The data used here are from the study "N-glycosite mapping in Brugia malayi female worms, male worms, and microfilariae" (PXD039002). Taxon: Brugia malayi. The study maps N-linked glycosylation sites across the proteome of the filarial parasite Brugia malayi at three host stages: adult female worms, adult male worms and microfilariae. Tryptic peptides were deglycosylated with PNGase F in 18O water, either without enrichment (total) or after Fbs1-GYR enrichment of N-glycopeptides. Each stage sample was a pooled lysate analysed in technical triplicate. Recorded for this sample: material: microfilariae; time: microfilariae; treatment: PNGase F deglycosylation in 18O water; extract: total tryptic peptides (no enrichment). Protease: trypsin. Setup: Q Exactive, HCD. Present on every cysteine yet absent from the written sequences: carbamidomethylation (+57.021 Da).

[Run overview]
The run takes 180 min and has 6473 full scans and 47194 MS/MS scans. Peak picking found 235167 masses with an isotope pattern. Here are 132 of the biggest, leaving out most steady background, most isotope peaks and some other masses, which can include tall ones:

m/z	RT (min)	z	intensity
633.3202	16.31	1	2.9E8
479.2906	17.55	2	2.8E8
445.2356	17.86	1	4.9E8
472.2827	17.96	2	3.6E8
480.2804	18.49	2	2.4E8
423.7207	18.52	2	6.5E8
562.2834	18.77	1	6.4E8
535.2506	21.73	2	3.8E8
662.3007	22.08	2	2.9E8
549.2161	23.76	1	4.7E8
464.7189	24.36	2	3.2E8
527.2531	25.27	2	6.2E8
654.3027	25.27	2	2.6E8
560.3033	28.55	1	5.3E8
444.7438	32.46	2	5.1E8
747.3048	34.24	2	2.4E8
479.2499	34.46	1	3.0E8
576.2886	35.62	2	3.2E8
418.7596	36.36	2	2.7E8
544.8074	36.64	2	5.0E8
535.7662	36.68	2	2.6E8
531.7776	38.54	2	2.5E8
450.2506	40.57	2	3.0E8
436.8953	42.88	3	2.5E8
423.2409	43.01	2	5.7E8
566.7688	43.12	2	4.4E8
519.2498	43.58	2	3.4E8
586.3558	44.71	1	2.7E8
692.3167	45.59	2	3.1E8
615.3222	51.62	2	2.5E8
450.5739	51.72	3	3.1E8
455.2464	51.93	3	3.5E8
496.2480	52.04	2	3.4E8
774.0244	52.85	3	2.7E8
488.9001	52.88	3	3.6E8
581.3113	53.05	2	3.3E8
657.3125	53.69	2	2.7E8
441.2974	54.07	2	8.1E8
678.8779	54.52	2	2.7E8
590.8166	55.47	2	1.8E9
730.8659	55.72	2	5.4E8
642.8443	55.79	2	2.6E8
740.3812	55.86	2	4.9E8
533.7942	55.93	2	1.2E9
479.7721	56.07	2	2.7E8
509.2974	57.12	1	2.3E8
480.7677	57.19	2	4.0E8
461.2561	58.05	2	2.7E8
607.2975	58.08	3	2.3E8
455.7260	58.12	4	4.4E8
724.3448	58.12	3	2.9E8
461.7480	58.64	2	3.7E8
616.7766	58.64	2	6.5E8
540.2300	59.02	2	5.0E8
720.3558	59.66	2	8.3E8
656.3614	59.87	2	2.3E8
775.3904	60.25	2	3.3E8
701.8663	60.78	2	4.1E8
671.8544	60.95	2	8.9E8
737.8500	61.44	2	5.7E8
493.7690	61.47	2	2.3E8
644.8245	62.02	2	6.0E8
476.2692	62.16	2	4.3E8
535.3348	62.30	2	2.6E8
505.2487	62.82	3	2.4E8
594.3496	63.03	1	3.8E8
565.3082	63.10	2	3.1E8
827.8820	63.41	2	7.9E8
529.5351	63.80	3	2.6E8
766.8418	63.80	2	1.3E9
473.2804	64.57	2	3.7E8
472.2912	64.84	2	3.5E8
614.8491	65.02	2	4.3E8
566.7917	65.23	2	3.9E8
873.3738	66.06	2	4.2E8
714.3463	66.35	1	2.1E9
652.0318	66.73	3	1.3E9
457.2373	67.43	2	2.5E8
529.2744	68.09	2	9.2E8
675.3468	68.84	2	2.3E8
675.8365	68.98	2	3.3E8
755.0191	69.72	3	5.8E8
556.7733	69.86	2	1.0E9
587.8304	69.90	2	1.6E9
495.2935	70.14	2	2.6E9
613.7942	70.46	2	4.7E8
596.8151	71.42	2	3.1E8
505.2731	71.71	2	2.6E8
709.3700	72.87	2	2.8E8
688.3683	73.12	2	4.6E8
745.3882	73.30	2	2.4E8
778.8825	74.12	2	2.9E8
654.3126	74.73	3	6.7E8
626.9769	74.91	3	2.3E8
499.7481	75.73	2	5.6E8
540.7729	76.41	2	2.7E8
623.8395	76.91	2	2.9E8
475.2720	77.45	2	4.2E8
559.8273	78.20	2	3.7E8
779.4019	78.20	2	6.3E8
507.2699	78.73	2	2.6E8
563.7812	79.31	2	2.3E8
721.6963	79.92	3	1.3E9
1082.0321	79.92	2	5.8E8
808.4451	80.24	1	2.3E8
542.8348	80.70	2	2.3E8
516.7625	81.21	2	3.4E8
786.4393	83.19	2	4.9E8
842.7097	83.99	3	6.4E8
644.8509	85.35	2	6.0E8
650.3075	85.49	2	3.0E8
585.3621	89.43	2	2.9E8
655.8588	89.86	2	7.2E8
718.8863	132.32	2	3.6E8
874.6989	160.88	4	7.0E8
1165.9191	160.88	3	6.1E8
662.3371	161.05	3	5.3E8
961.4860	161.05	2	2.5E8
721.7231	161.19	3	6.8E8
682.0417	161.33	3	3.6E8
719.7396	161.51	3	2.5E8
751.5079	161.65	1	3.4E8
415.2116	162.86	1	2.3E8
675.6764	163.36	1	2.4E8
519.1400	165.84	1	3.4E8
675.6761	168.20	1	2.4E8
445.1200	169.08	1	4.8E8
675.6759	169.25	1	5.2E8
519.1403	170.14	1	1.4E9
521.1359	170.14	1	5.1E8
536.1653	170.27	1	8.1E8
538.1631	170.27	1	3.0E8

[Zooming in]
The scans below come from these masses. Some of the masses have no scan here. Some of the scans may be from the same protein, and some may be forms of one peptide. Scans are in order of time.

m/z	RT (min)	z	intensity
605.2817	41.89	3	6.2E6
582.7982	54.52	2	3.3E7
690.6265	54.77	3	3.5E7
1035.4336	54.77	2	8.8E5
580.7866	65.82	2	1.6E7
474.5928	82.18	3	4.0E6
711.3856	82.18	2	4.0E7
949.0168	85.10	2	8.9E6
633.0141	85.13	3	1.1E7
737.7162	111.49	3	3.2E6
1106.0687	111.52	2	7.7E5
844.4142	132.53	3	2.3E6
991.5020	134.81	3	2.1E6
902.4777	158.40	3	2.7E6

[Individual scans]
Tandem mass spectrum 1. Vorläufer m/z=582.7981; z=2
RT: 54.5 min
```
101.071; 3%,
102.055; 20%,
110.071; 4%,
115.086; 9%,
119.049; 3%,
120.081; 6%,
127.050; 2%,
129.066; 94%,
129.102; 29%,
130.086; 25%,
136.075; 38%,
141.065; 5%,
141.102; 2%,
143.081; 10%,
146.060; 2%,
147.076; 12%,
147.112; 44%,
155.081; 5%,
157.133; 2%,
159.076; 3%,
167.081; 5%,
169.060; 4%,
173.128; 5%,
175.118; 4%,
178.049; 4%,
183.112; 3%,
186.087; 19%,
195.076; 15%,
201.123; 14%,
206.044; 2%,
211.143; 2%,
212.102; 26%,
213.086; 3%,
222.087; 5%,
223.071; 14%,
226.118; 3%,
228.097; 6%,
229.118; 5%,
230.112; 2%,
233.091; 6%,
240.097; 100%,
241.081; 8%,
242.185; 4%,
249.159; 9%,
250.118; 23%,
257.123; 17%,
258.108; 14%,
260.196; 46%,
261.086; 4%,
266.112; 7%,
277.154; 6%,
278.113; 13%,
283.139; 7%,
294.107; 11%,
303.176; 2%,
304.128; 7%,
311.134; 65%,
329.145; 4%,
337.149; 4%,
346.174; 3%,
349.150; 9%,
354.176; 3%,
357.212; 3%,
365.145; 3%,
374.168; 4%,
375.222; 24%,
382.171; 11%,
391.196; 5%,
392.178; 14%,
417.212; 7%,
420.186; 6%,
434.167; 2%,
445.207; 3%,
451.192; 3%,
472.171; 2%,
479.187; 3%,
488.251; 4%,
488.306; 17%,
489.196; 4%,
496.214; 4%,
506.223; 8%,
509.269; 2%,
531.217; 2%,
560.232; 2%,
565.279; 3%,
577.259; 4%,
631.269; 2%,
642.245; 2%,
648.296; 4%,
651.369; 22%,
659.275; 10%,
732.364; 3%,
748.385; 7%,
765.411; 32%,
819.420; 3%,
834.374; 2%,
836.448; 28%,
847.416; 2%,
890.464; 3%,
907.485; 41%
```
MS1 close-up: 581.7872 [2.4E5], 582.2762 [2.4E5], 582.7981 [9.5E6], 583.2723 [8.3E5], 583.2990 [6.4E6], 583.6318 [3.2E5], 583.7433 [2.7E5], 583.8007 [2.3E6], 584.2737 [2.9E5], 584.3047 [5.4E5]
Possible sequences:
* EQAANYLDIK	99%
Ion assignments: 240.097 = b2-H2O; 311.134 = b3-H2O; 260.196 = y2; 147.112 = y1; 907.485 = y8; 136.075 = imm. Y; 765.411 = y6; 129.102 = y1-H2O; 836.448 = y7; 130.086 = y1-NH3; 375.222 = y3; 250.118 = internal NY-CO; 651.369 = y5; 102.055 = a1; 186.087 = internal AN; 257.123 = internal AAN; 488.306 = y4; 201.123 = internal LD-CO; 392.178 = internal YLD; 258.108 = b2; 278.113 = internal NY; 382.171 = b4-H2O; 659.275 = b6-H2O; 143.081 = internal AA; 349.150 = internal ANY; 115.086 = internal AA-CO; 249.159 = internal YL-CO; 241.081 = b2-NH3; 506.223 = internal NYLD; 748.385 = y6-NH3; 277.154 = internal YL; 420.186 = internal AANY; 229.118 = internal LD; 391.196 = internal NYL; 329.145 = b3; 242.185 = y2-H2O; 496.214 = b5-H2O; 890.464 = y8-NH3; 819.420 = y7-NH3; 357.212 = y3-H2O; 101.071 = imm. Q; 230.112 = a2; 509.269 = y9-H2O 2+

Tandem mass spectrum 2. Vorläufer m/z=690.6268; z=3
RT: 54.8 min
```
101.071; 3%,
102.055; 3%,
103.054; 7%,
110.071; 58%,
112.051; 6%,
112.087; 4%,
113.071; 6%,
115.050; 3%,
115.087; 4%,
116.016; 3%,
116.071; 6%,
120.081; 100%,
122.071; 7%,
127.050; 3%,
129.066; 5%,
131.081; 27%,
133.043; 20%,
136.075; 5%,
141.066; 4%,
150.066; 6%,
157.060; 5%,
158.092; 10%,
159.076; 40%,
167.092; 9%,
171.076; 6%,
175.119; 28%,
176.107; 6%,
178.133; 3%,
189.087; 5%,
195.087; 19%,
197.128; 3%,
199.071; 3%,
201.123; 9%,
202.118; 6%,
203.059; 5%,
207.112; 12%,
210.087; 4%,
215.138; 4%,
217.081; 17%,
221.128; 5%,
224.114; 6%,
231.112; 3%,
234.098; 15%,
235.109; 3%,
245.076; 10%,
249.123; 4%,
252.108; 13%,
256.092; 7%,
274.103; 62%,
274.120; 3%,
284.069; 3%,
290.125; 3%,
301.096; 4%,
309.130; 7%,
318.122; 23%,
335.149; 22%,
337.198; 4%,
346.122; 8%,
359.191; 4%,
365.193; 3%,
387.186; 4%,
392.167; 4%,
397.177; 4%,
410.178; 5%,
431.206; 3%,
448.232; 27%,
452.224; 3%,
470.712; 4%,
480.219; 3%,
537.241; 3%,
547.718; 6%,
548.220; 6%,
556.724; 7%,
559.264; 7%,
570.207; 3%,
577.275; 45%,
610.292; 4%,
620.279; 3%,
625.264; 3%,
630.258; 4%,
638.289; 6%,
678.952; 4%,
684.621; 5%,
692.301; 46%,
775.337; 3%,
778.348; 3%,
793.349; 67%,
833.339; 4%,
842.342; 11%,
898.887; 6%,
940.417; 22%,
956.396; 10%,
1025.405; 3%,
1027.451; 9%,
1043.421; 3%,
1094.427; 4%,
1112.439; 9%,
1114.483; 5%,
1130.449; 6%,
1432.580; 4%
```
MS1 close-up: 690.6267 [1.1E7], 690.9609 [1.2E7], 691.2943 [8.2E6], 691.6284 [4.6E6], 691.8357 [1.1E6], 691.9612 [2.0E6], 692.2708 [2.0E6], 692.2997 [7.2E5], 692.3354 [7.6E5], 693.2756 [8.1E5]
Possible sequences:
* TGDLGGHGTCSSFTDEICR	99%
Ion assignments: 120.081 = imm. F; 793.349 = y6; 274.103 = b3; 110.071 = imm. H; 692.301 = y5; 577.275 = y4; 159.076 = b2; 175.119 = y1; 448.232 = y3; 131.081 = a2; 318.122 = y2-NH3; 940.417 = y7; 335.149 = y2; 133.043 = imm. C(cam); 195.087 = internal GH; 217.081 = internal TD; 252.108 = internal GGH; 207.112 = internal SF-CO; 842.342 = y15 2+; 245.076 = internal DE; 158.092 = y1-NH3; 1027.451 = y8; 167.092 = internal GH-CO; 1112.439 = b12-H2O; 346.122 = internal TDE; 556.724 = b12-H2O 2+; 256.092 = b3-H2O; 559.264 = y4-H2O; 309.130 = internal GGHG; 1130.449 = b12; 898.887 = y16 2+; 638.289 = b7; 1114.483 = y9; 684.621 = precursor-H2O 3+; 221.128 = internal FT-CO; 189.087 = internal TD-CO; 359.191 = a4; 112.087 = imm. R-NH3; 249.123 = internal FT; 1432.580 = y12; 833.339 = y15-H2O 2+; 397.177 = y6 2+; 141.066 = b2-H2O; 610.292 = a7; 387.186 = b4; 470.712 = y7 2+; 630.258 = b13-H2O 2+; 620.279 = b7-H2O; 102.055 = imm. E; 274.120 = internal IC; 431.206 = y3-NH3; 365.193 = internal LGGH; 1043.421 = b11; 1025.405 = b11-H2O; 778.348 = b9-H2O; 115.050 = internal GG; 775.337 = y6-H2O; 199.071 = internal TD-H2O; 231.112 = internal FT-H2O; 235.109 = internal SF

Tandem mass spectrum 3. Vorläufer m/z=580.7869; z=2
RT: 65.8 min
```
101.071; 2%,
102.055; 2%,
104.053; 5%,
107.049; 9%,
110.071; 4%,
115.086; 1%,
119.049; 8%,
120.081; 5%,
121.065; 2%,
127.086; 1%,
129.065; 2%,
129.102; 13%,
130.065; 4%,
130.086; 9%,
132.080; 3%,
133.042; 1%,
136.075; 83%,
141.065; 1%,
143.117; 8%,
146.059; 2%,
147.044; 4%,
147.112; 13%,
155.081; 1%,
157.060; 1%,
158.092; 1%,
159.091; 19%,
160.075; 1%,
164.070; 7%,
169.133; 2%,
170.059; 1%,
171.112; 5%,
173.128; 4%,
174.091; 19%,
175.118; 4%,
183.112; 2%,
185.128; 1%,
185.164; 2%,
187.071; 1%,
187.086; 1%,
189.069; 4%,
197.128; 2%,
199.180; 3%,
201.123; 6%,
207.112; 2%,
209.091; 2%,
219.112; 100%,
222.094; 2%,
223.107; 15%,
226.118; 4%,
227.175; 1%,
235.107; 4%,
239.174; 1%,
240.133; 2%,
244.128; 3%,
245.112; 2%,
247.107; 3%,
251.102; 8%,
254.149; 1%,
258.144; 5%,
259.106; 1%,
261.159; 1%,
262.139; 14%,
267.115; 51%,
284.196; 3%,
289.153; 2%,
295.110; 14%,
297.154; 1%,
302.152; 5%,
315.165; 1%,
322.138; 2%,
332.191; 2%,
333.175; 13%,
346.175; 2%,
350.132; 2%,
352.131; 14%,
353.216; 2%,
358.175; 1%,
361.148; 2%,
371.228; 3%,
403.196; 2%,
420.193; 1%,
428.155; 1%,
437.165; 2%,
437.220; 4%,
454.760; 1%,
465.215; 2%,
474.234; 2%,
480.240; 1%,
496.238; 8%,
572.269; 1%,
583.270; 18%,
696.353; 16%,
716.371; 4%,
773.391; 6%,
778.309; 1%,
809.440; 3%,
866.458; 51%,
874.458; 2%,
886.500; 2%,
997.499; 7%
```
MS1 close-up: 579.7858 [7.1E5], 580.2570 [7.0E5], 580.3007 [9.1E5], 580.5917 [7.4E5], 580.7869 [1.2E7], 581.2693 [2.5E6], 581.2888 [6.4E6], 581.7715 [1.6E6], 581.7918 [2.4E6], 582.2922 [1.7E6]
Possible sequences:
* YMGLISYADK	99%
Ion assignments: 136.075 = imm. Y; 267.115 = a2; 866.458 = y8; 583.270 = y5; 696.353 = y6; 223.107 = internal SY-CO; 352.131 = b3; 262.139 = y2; 295.110 = b2; 147.112 = y1; 129.102 = y1-H2O; 333.175 = y3; 130.086 = y1-NH3; 496.238 = y4; 251.102 = internal SY; 143.117 = internal GL-CO; 997.499 = y9; 201.123 = internal IS; 302.152 = internal MGL; 104.053 = imm. M; 171.112 = internal GL; 189.069 = internal MG; 437.220 = a4; 173.128 = internal IS-CO; 235.107 = internal YA; 284.196 = internal GLI; 244.128 = y2-H2O; 809.440 = y7; 371.228 = internal GLIS; 199.180 = internal LI-CO; 322.138 = internal SYA; 465.215 = b4; 207.112 = internal YA-CO; 437.165 = internal SYAD; 350.132 = internal YAD; 245.112 = y2-NH3; 183.112 = internal IS-H2O; 315.165 = y3-H2O; 187.071 = internal AD; 572.269 = precursor-NH3 2+; 227.175 = internal LI

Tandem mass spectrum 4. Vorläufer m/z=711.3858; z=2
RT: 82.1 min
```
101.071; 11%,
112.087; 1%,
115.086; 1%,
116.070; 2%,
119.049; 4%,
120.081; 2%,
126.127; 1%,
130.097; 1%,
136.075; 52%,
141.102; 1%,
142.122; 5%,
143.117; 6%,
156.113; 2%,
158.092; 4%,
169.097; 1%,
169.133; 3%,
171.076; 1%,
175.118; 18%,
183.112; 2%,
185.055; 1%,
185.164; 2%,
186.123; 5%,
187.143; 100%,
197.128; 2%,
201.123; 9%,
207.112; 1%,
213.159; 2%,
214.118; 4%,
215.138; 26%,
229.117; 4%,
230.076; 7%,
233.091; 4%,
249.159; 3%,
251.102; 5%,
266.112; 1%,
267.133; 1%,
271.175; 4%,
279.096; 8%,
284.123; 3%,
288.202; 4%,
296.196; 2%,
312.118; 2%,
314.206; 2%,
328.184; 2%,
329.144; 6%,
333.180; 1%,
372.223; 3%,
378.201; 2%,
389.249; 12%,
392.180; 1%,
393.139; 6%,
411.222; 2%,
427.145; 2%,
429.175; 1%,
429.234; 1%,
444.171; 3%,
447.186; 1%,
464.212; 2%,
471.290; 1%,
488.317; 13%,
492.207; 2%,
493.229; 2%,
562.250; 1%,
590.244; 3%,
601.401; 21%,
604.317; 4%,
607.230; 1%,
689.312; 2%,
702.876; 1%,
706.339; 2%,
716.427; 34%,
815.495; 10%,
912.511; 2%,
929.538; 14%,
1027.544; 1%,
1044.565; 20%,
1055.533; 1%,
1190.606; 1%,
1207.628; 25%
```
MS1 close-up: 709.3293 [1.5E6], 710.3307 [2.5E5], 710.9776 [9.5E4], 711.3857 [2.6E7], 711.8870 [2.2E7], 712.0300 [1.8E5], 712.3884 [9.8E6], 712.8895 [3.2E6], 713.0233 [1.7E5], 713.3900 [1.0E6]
Possible sequences:
* TLYDNVDIVTIR	99%
Ion assignments: 187.143 = a2; 136.075 = imm. Y; 716.427 = y6; 215.138 = b2; 1207.628 = y10; 601.401 = y5; 1044.565 = y9; 175.118 = y1; 929.538 = y8; 488.317 = y4; 389.249 = y3; 815.495 = y7; 201.123 = internal VT; 279.096 = internal YD; 230.076 = internal DN; 393.139 = internal YDN; 329.144 = internal DNV; 251.102 = internal YD-CO; 186.123 = internal NV-CO; 604.317 = y10 2+; 288.202 = y2; 229.117 = internal DI; 158.092 = y1-NH3; 214.118 = internal NV; 271.175 = y2-NH3; 444.171 = internal DNVD; 372.223 = y3-NH3; 590.244 = b5-NH3; 328.184 = internal VDI; 493.229 = b4; 296.196 = internal IVT-H2O; 492.207 = internal YDNV; 378.201 = b3; 213.159 = internal IV; 183.112 = internal VT-H2O; 689.312 = b6-NH3; 912.511 = y8-NH3; 197.128 = b2-H2O; 706.339 = b6; 314.206 = internal IVT; 185.164 = internal IV-CO; 1190.606 = y10-NH3; 702.876 = precursor-NH3 2+; 112.087 = imm. R-NH3; 1027.544 = y9-NH3; 392.180 = internal LYD; 429.234 = internal DIVT; 471.290 = y4-NH3

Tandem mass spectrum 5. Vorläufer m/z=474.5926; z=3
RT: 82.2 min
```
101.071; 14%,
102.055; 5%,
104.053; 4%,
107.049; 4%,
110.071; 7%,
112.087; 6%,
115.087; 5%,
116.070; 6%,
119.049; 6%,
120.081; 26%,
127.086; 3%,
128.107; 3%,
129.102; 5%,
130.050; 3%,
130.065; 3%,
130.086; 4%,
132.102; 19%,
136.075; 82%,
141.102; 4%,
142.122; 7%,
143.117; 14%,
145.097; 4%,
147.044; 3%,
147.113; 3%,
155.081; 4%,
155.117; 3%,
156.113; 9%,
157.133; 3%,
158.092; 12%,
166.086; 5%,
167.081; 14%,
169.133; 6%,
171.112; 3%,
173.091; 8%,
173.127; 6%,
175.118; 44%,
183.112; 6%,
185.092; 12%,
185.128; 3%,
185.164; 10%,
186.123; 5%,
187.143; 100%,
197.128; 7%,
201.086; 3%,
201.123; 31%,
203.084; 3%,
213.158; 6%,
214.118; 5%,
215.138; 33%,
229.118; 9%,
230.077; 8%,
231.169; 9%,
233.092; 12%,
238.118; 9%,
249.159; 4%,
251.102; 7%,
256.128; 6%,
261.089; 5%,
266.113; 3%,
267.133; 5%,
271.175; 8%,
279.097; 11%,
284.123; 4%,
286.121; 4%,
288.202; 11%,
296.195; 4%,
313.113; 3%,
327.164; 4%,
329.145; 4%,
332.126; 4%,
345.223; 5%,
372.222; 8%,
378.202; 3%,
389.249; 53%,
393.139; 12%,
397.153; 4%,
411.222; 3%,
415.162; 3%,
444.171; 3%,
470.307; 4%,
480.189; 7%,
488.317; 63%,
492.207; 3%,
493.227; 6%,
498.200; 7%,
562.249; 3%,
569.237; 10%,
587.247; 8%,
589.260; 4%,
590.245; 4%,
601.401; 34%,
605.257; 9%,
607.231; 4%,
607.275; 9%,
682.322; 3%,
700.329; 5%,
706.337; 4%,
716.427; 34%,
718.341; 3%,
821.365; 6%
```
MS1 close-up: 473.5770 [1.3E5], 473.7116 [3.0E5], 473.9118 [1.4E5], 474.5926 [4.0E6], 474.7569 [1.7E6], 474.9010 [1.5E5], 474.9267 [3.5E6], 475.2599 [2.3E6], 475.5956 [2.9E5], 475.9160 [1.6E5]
Same neutral mass as scan 4, in a different charge state and at about the same time. The peaks in common include scan 4's b4, b6, y1, y2, y3, y4, y5 and y6.
Possible sequences:
* TLYDNVDIVTIR	99%
Ion assignments: 187.143 = a2; 136.075 = imm. Y; 488.317 = y4; 389.249 = y3; 175.118 = y1; 716.427 = y6; 601.401 = y5; 215.138 = b2; 201.123 = internal VT; 158.092 = y1-NH3; 393.139 = internal YDN; 288.202 = y2; 279.097 = internal YD; 185.164 = internal IV-CO; 229.118 = internal DI; 607.275 = b5; 230.077 = internal DN; 372.222 = y3-NH3; 271.175 = y2-NH3; 251.102 = internal YD-CO; 197.128 = b2-H2O; 213.158 = internal IV; 183.112 = internal VT-H2O; 112.087 = imm. R-NH3; 821.365 = b7; 173.127 = internal VT-CO; 493.227 = b4; 186.123 = y3-H2O 2+; 214.118 = internal NV; 329.145 = internal DNV; 590.245 = b5-NH3; 706.337 = b6; 470.307 = y4-H2O; 589.260 = b5-H2O; 444.171 = internal DNVD; 378.202 = b3; 492.207 = internal YDNV

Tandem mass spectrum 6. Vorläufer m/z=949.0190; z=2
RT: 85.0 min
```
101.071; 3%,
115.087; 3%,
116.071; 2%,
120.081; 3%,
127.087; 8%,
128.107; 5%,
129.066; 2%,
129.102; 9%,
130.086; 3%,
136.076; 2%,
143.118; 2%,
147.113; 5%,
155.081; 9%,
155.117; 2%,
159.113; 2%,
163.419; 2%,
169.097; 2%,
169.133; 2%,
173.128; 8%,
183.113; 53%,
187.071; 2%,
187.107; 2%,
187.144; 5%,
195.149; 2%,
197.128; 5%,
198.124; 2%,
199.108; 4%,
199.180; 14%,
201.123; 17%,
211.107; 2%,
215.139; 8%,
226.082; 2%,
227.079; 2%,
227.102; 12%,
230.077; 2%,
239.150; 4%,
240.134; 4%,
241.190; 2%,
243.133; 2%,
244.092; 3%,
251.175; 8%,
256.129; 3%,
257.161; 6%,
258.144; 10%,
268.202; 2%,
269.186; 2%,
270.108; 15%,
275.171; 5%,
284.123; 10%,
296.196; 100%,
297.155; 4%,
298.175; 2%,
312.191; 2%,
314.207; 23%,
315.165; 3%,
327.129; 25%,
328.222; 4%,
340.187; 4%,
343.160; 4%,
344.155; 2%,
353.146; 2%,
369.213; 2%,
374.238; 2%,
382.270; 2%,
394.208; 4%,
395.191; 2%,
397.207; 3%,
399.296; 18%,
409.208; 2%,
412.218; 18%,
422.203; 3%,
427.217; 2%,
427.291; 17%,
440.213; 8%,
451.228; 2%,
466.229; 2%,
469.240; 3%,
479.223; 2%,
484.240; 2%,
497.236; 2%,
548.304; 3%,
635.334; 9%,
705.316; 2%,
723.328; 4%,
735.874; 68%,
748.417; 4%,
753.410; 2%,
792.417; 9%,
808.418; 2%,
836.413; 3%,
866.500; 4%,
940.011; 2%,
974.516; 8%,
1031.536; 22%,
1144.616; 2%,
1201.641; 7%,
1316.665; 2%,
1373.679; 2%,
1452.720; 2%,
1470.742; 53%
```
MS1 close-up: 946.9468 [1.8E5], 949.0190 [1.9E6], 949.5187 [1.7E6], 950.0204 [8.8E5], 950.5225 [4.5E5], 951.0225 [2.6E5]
Possible sequences:
* VTLIPGDGIGPEISSSVQK	99%
Ion assignments: 296.196 = b3-H2O; 735.874 = y15 2+; 183.113 = b2-H2O; 1470.742 = y15; 327.129 = internal PGDG; 314.207 = b3; 1031.536 = y10; 399.296 = a4; 201.123 = b2; 427.291 = b4; 270.108 = internal PGD; 227.102 = internal PE; 284.123 = internal GPE; 258.144 = y2-NH3; 155.081 = internal PG; 792.417 = y16 2+; 635.334 = y6; 129.102 = y1-H2O; 974.516 = y9; 440.213 = internal PGDGI; 127.087 = internal PG-CO; 173.128 = a2; 215.139 = internal TL; 1201.641 = y12; 257.161 = y2-H2O; 197.128 = internal TL-H2O; 147.113 = y1; 187.144 = internal TL-CO; 275.171 = y2; 328.222 = internal TLI; 343.160 = internal GDGI; 297.155 = internal SVQ-H2O; 748.417 = y7; 199.108 = internal PE-CO; 340.187 = internal PEI; 866.500 = b9; 130.086 = y1-NH3; 315.165 = internal SVQ; 101.071 = imm. Q; 548.304 = y5; 397.207 = internal IGPE; 1452.720 = y15-H2O; 230.077 = internal GDG; 497.236 = internal PGDGIG; 1373.679 = y14; 427.217 = internal PEIS; 1316.665 = y13; 243.133 = internal EI; 940.011 = precursor-H2O 2+; 753.410 = b8; 374.238 = y3; 1144.616 = y11; 169.097 = internal SV-H2O; 187.107 = internal SV; 159.113 = internal SV-CO

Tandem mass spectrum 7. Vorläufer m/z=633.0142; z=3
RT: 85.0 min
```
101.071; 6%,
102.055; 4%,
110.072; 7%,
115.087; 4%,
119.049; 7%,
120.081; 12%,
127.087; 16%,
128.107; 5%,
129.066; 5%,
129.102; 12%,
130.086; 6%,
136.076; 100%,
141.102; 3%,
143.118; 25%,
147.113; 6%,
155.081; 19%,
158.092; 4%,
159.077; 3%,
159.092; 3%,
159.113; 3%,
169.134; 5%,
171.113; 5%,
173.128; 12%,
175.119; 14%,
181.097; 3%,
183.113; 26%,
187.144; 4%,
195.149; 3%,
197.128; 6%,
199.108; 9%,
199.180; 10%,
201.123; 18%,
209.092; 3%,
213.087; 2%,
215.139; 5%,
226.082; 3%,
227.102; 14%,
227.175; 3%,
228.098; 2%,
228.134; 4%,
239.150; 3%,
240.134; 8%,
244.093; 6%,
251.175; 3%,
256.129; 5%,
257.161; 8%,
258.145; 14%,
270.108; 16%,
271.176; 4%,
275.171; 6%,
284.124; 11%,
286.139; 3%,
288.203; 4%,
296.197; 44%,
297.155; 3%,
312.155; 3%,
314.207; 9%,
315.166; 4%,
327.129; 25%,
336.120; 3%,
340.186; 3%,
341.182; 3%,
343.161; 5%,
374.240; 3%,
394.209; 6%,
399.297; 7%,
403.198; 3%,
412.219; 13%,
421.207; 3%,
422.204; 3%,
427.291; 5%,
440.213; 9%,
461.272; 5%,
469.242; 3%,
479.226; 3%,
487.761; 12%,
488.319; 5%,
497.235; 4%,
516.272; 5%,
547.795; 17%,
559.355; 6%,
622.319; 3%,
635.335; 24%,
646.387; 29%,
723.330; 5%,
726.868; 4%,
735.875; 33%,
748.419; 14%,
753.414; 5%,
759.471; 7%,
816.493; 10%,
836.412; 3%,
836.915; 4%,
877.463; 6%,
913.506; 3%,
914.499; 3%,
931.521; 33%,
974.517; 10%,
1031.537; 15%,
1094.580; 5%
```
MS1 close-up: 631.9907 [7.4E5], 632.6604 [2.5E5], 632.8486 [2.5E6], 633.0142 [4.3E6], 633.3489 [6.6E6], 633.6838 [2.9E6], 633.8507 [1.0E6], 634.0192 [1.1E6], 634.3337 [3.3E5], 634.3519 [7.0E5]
Same neutral mass as scan 6, in a different charge state and at about the same time. The peaks in common include scan 6's y1, y2, y3, y6, y7, y9, y10 and y15 2+.
Possible sequences:
* VTLIPGDGIGPEISSSVQK	99%
Ion assignments: 296.197 = b3-H2O; 735.875 = y15 2+; 183.113 = b2-H2O; 327.129 = internal PGDG; 635.335 = y6; 201.123 = b2; 270.108 = internal PGD; 1031.537 = y10; 748.419 = y7; 258.145 = y2-NH3; 129.102 = y1-H2O; 487.761 = y9 2+; 173.128 = a2; 284.124 = internal GPE; 974.517 = y9; 440.213 = internal PGDGI; 314.207 = b3; 257.161 = y2-H2O; 399.297 = a4; 147.113 = y1; 275.171 = y2; 130.086 = y1-NH3; 877.463 = y8; 101.071 = imm. Q; 343.161 = internal GDGI; 427.291 = b4; 516.272 = y10 2+; 461.272 = y4; 753.414 = b8; 726.868 = y15-H2O 2+; 497.235 = internal PGDGIG; 315.166 = internal SVQ; 102.055 = imm. E; 228.134 = internal GIG; 297.155 = internal SVQ-H2O; 286.139 = internal DGI; 374.240 = y3; 340.186 = internal PEI

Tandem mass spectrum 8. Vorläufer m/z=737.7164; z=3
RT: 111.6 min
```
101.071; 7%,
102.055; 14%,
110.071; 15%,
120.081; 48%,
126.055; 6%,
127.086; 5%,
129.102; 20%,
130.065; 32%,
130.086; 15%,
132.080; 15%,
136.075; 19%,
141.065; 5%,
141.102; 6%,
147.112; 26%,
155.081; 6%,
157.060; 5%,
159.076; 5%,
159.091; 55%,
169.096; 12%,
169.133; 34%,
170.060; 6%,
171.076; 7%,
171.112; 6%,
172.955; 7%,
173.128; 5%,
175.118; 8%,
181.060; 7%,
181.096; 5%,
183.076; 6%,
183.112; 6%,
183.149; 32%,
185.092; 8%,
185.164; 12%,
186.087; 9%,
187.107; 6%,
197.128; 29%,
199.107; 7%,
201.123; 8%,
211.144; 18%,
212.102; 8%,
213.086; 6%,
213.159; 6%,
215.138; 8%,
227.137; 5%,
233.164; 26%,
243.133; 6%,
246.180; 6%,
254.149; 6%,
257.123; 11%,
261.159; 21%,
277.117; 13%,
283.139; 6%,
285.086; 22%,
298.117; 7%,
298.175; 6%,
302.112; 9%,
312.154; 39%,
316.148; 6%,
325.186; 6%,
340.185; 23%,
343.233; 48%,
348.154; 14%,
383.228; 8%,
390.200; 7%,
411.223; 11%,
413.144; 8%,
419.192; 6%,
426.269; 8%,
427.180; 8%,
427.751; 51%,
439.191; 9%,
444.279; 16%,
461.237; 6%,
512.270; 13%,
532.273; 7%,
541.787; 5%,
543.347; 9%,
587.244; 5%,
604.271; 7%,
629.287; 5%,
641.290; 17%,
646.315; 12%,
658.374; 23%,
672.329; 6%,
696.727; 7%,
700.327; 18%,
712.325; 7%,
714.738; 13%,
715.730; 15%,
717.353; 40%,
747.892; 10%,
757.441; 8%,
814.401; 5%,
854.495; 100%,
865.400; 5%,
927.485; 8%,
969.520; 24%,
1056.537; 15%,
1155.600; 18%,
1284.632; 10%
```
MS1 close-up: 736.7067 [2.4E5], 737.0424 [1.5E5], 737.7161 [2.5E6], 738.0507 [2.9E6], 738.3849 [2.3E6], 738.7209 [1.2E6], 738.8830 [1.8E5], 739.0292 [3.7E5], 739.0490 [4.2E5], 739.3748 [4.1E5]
Possible sequences:
* IFEAANAPIEWDPVDVTPVK	99%
Ion assignments: 854.495 = y8; 159.091 = imm. W; 427.751 = y8 2+; 120.081 = imm. F; 343.233 = y3; 717.353 = b7; 312.154 = internal DPV; 169.133 = internal PV-CO; 183.149 = internal PI-CO; 197.128 = internal PV; 147.112 = y1; 233.164 = a2; 969.520 = y9; 340.185 = internal PIE; 658.374 = y6; 261.159 = b2; 129.102 = y1-H2O; 700.327 = b7-NH3; 211.144 = internal PI; 1155.600 = y10; 641.290 = internal PIEWD; 444.279 = y4; 1056.537 = b10; 130.086 = y1-NH3; 348.154 = internal FEA; 102.055 = imm. E; 512.270 = internal PVDVT; 277.117 = internal FE; 169.096 = internal AP; 646.315 = b6; 411.223 = internal APIE; 257.123 = internal AAN; 1284.632 = y11; 747.892 = y13 2+; 302.112 = internal WD; 543.347 = y5; 186.087 = internal AN; 201.123 = internal VT; 215.138 = internal IE-CO; 757.441 = y7; 427.180 = internal DPVD; 927.485 = b9; 426.269 = y4-H2O; 185.092 = internal DP-CO; 199.107 = internal TP; 390.200 = b3; 532.273 = b5; 246.180 = y2; 243.133 = internal IE; 213.086 = internal DP; 461.237 = b4; 316.148 = internal DVT; 171.112 = internal TP-CO; 419.192 = internal FEAA; 183.112 = internal VT-H2O; 298.175 = internal VTP; 141.102 = internal AP-CO; 283.139 = internal NAP; 173.128 = internal VT-CO; 181.096 = internal TP-H2O; 629.287 = b6-NH3; 814.401 = b8

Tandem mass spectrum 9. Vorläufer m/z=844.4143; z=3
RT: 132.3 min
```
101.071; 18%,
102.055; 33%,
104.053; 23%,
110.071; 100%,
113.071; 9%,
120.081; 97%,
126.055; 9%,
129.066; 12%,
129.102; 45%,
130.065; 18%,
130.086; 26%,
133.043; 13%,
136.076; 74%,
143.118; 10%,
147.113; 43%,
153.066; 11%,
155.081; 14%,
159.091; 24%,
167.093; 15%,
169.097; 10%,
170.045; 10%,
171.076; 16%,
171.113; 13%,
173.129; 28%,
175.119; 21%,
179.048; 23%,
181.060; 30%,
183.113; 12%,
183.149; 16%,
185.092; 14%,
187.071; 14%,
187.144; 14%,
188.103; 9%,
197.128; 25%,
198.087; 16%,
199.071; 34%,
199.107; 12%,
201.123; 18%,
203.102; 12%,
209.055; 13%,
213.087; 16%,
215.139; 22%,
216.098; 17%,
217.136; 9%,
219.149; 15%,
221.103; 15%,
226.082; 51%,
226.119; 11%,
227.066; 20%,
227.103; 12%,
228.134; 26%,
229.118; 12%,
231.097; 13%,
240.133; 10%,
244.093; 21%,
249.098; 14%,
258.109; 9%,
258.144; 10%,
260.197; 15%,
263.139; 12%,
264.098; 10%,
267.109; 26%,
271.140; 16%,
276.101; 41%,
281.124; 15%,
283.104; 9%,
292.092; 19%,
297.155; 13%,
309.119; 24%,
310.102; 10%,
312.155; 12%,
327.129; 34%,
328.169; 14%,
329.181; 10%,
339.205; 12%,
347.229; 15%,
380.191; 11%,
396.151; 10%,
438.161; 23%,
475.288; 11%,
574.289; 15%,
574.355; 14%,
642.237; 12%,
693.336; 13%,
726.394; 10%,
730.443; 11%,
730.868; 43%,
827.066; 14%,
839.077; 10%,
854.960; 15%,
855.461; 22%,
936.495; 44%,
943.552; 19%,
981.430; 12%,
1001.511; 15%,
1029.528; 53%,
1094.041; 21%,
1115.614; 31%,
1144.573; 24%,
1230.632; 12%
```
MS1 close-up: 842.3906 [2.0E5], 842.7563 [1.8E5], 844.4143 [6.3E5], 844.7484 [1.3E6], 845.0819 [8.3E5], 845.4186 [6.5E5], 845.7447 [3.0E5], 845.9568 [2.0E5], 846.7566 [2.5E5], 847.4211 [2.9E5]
Possible sequences:
* ENTEGEYSGIEHEIVNGVVQSIK	99%
Ion assignments: 110.071 = imm. H; 136.076 = imm. Y; 1029.528 = y19 2+; 226.082 = b2-H2O; 129.102 = y1-H2O; 936.495 = y17 2+; 147.113 = y1; 327.129 = b3-H2O; 102.055 = a1; 130.086 = y1-NH3; 1144.573 = y21 2+; 855.461 = y16 2+ M+1; 244.093 = b2; 1094.041 = y20 2+; 227.066 = b2-NH3; 943.552 = y9; 101.071 = imm. Q; 216.098 = a2; 271.140 = internal VNG; 347.229 = y3; 260.197 = y2; 854.960 = y16 2+; 574.355 = y5; 642.237 = b6-H2O; 475.288 = y4; 730.443 = y7; 380.191 = internal IEH; 726.394 = y13 2+; 240.133 = internal SGI-H2O; 396.151 = internal EHE; 329.181 = internal QSI; 258.144 = internal SGI

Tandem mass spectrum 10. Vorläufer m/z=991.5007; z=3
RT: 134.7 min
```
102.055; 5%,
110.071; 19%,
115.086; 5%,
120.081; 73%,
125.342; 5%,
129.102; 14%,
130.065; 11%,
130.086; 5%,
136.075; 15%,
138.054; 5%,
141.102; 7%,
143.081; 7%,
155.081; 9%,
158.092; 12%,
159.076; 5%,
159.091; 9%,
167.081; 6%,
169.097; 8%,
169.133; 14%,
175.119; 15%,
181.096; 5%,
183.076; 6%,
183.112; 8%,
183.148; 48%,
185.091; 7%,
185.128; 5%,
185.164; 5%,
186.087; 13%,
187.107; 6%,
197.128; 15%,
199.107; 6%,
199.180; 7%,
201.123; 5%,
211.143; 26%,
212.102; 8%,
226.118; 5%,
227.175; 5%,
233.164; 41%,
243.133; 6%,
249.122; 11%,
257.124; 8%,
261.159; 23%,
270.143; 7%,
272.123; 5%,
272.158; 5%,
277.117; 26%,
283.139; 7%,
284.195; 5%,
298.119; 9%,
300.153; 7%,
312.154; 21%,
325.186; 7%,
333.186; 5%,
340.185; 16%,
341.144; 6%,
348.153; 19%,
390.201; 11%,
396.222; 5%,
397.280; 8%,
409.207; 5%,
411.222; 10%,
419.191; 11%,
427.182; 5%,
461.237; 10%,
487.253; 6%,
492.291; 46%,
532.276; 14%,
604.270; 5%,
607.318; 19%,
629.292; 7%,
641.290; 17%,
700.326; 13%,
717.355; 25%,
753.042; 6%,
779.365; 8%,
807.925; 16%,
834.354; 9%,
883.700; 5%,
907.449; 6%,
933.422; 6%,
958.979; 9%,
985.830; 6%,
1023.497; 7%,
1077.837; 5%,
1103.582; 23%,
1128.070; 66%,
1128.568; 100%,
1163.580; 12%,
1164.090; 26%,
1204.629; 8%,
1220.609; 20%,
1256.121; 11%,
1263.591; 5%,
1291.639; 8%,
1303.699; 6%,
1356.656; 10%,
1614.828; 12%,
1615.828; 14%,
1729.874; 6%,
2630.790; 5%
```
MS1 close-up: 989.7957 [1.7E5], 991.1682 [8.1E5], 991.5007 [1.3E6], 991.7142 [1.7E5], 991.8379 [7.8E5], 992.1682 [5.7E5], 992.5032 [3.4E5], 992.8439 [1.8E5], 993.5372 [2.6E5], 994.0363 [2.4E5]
Possible sequences:
* IFEAANAPIEWDPVDVTPVKGDDGIFR as its M+1 isotope	99%
Ion assignments: 1128.568 = y20 2+ M+1; 120.081 = imm. F; 1128.070 = y20 2+; 183.148 = internal PI-CO; 492.291 = y4; 233.164 = a2; 1164.090 = y21 2+ M+1; 277.117 = internal FE; 211.143 = internal PI; 717.355 = b7; 261.159 = b2; 1103.582 = y10; 312.154 = internal DPV; 1220.609 = y22 2+; 348.153 = internal FEA; 607.318 = y5; 641.290 = internal PIEWD; 807.925 = y15 2+; 340.185 = internal PIE; 197.128 = internal PV; 175.119 = y1; 169.133 = internal PV-CO; 532.276 = b5; 1615.828 = y15 M+1; 186.087 = internal AN; 700.326 = b7-NH3; 1614.828 = y15; 1163.580 = y21 2+; 158.092 = y1-NH3; 1256.121 = y23 2+; 419.191 = internal FEAA; 390.201 = b3; 249.122 = internal FE-CO; 461.237 = b4; 411.222 = internal APIE; 159.091 = imm. W; 257.124 = internal AAN; 779.365 = y7; 1204.629 = y11; 183.112 = internal VT-H2O; 1291.639 = y24 2+; 169.097 = internal AP; 629.292 = b6-NH3; 141.102 = internal AP-CO; 143.081 = internal AA; 283.139 = internal NAP; 907.449 = y8; 243.133 = internal IE; 1729.874 = y16; 199.107 = internal TP; 1303.699 = y12; 102.055 = imm. E; 396.222 = internal NAPI; 115.086 = internal AA-CO; 272.123 = internal EAA; 181.096 = internal TP-H2O; 201.123 = internal VT; 427.182 = internal DPVD

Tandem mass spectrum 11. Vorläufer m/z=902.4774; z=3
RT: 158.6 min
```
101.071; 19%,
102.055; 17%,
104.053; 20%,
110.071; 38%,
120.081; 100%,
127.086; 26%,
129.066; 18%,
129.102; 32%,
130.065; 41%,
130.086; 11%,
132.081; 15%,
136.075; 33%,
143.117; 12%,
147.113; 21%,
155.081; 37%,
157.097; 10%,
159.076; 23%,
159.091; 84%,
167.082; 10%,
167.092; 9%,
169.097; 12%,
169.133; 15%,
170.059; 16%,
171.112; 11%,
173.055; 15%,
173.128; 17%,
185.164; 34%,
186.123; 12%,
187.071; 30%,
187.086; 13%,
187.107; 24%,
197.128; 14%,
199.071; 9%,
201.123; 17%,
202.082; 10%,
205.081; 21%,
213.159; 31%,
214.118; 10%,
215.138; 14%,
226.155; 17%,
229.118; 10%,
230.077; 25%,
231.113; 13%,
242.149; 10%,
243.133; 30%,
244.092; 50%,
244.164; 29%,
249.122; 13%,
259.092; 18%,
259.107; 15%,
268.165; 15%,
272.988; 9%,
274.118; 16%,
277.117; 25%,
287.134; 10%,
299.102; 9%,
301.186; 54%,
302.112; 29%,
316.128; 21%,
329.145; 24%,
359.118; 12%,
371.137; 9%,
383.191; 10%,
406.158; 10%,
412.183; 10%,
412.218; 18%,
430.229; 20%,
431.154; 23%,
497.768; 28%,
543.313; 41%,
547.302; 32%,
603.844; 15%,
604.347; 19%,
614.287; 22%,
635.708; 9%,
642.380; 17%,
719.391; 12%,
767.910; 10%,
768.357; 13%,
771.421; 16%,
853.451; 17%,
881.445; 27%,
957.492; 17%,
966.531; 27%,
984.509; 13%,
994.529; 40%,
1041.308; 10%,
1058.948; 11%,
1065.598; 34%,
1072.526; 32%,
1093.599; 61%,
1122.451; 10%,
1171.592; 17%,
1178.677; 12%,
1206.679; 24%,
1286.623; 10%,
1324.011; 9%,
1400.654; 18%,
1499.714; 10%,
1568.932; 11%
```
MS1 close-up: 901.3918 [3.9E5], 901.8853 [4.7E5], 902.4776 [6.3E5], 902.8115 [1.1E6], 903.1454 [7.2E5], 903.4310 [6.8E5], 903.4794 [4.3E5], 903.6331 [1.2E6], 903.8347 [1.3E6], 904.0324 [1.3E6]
Possible sequences:
* DGEGVRPGILVLVNDVDWEVLEGPK	98%
Ion assignments: 159.091 = imm. W; 1093.599 = b11; 301.186 = y3; 244.092 = internal GEG; 543.313 = y5; 994.529 = b10; 1065.598 = a11; 547.302 = b11 2+; 1072.526 = y9; 129.102 = y1-H2O; 244.164 = y2; 497.768 = b10 2+; 966.531 = a10; 881.445 = b9; 1206.679 = b12; 329.145 = internal VND; 431.154 = internal DWE; 614.287 = b6; 147.113 = y1; 430.229 = y4; 604.347 = b12 2+ M+1; 1400.654 = y12; 412.218 = y4-H2O; 102.055 = imm. E; 853.451 = a9; 226.155 = y2-H2O; 957.492 = y8; 642.380 = y6; 1171.592 = y10; 771.421 = y7; 173.055 = b2; 268.165 = internal PGI; 603.844 = b12 2+; 768.357 = b8; 359.118 = b4; 1178.677 = a12; 130.086 = y1-NH3; 1286.623 = y11; 767.910 = b15 2+

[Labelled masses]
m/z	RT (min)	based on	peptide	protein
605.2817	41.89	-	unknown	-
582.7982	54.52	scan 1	EQAANYLDIK	bma-idha-1
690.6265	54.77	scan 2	TGDLGGHGTCSSFTDEICR	bma-idha-1
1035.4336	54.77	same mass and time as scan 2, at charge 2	TGDLGGHGTCSSFTDEICR	bma-idha-1
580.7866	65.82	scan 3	YMGLISYADK	bma-idha-1
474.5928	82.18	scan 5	TLYDNVDIVTIR	bma-idha-1
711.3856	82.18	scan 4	TLYDNVDIVTIR	bma-idha-1
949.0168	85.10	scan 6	VTLIPGDGIGPEISSSVQK	bma-idha-1
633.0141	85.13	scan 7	VTLIPGDGIGPEISSSVQK	bma-idha-1
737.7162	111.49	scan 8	IFEAANAPIEWDPVDVTPVK	bma-idha-1
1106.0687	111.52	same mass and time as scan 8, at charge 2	IFEAANAPIEWDPVDVTPVK	bma-idha-1
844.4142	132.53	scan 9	ENTEGEYSGIEHEIVNGVVQSIK	bma-idha-1
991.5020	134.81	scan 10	IFEAANAPIEWDPVDVTPVKGDDGIFR as its M+1 isotope	bma-idha-1
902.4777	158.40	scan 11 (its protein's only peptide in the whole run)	DGEGVRPGILVLVNDVDWEVLEGPK	Bma-urm-1 (rests on one peptide)

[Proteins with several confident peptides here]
- Scans 1, 2, 3, 4, 5, 6, 7, 8, 9 and 10: 8 peptides of Isocitrate dehydrogenase [NAD] subunit, mitochondrial (bma-idha-1, A0A0K0IYX3). These scans cover residues 28-73, 129-163, 211-220, 310-319 and 335-353 of its 359 residues.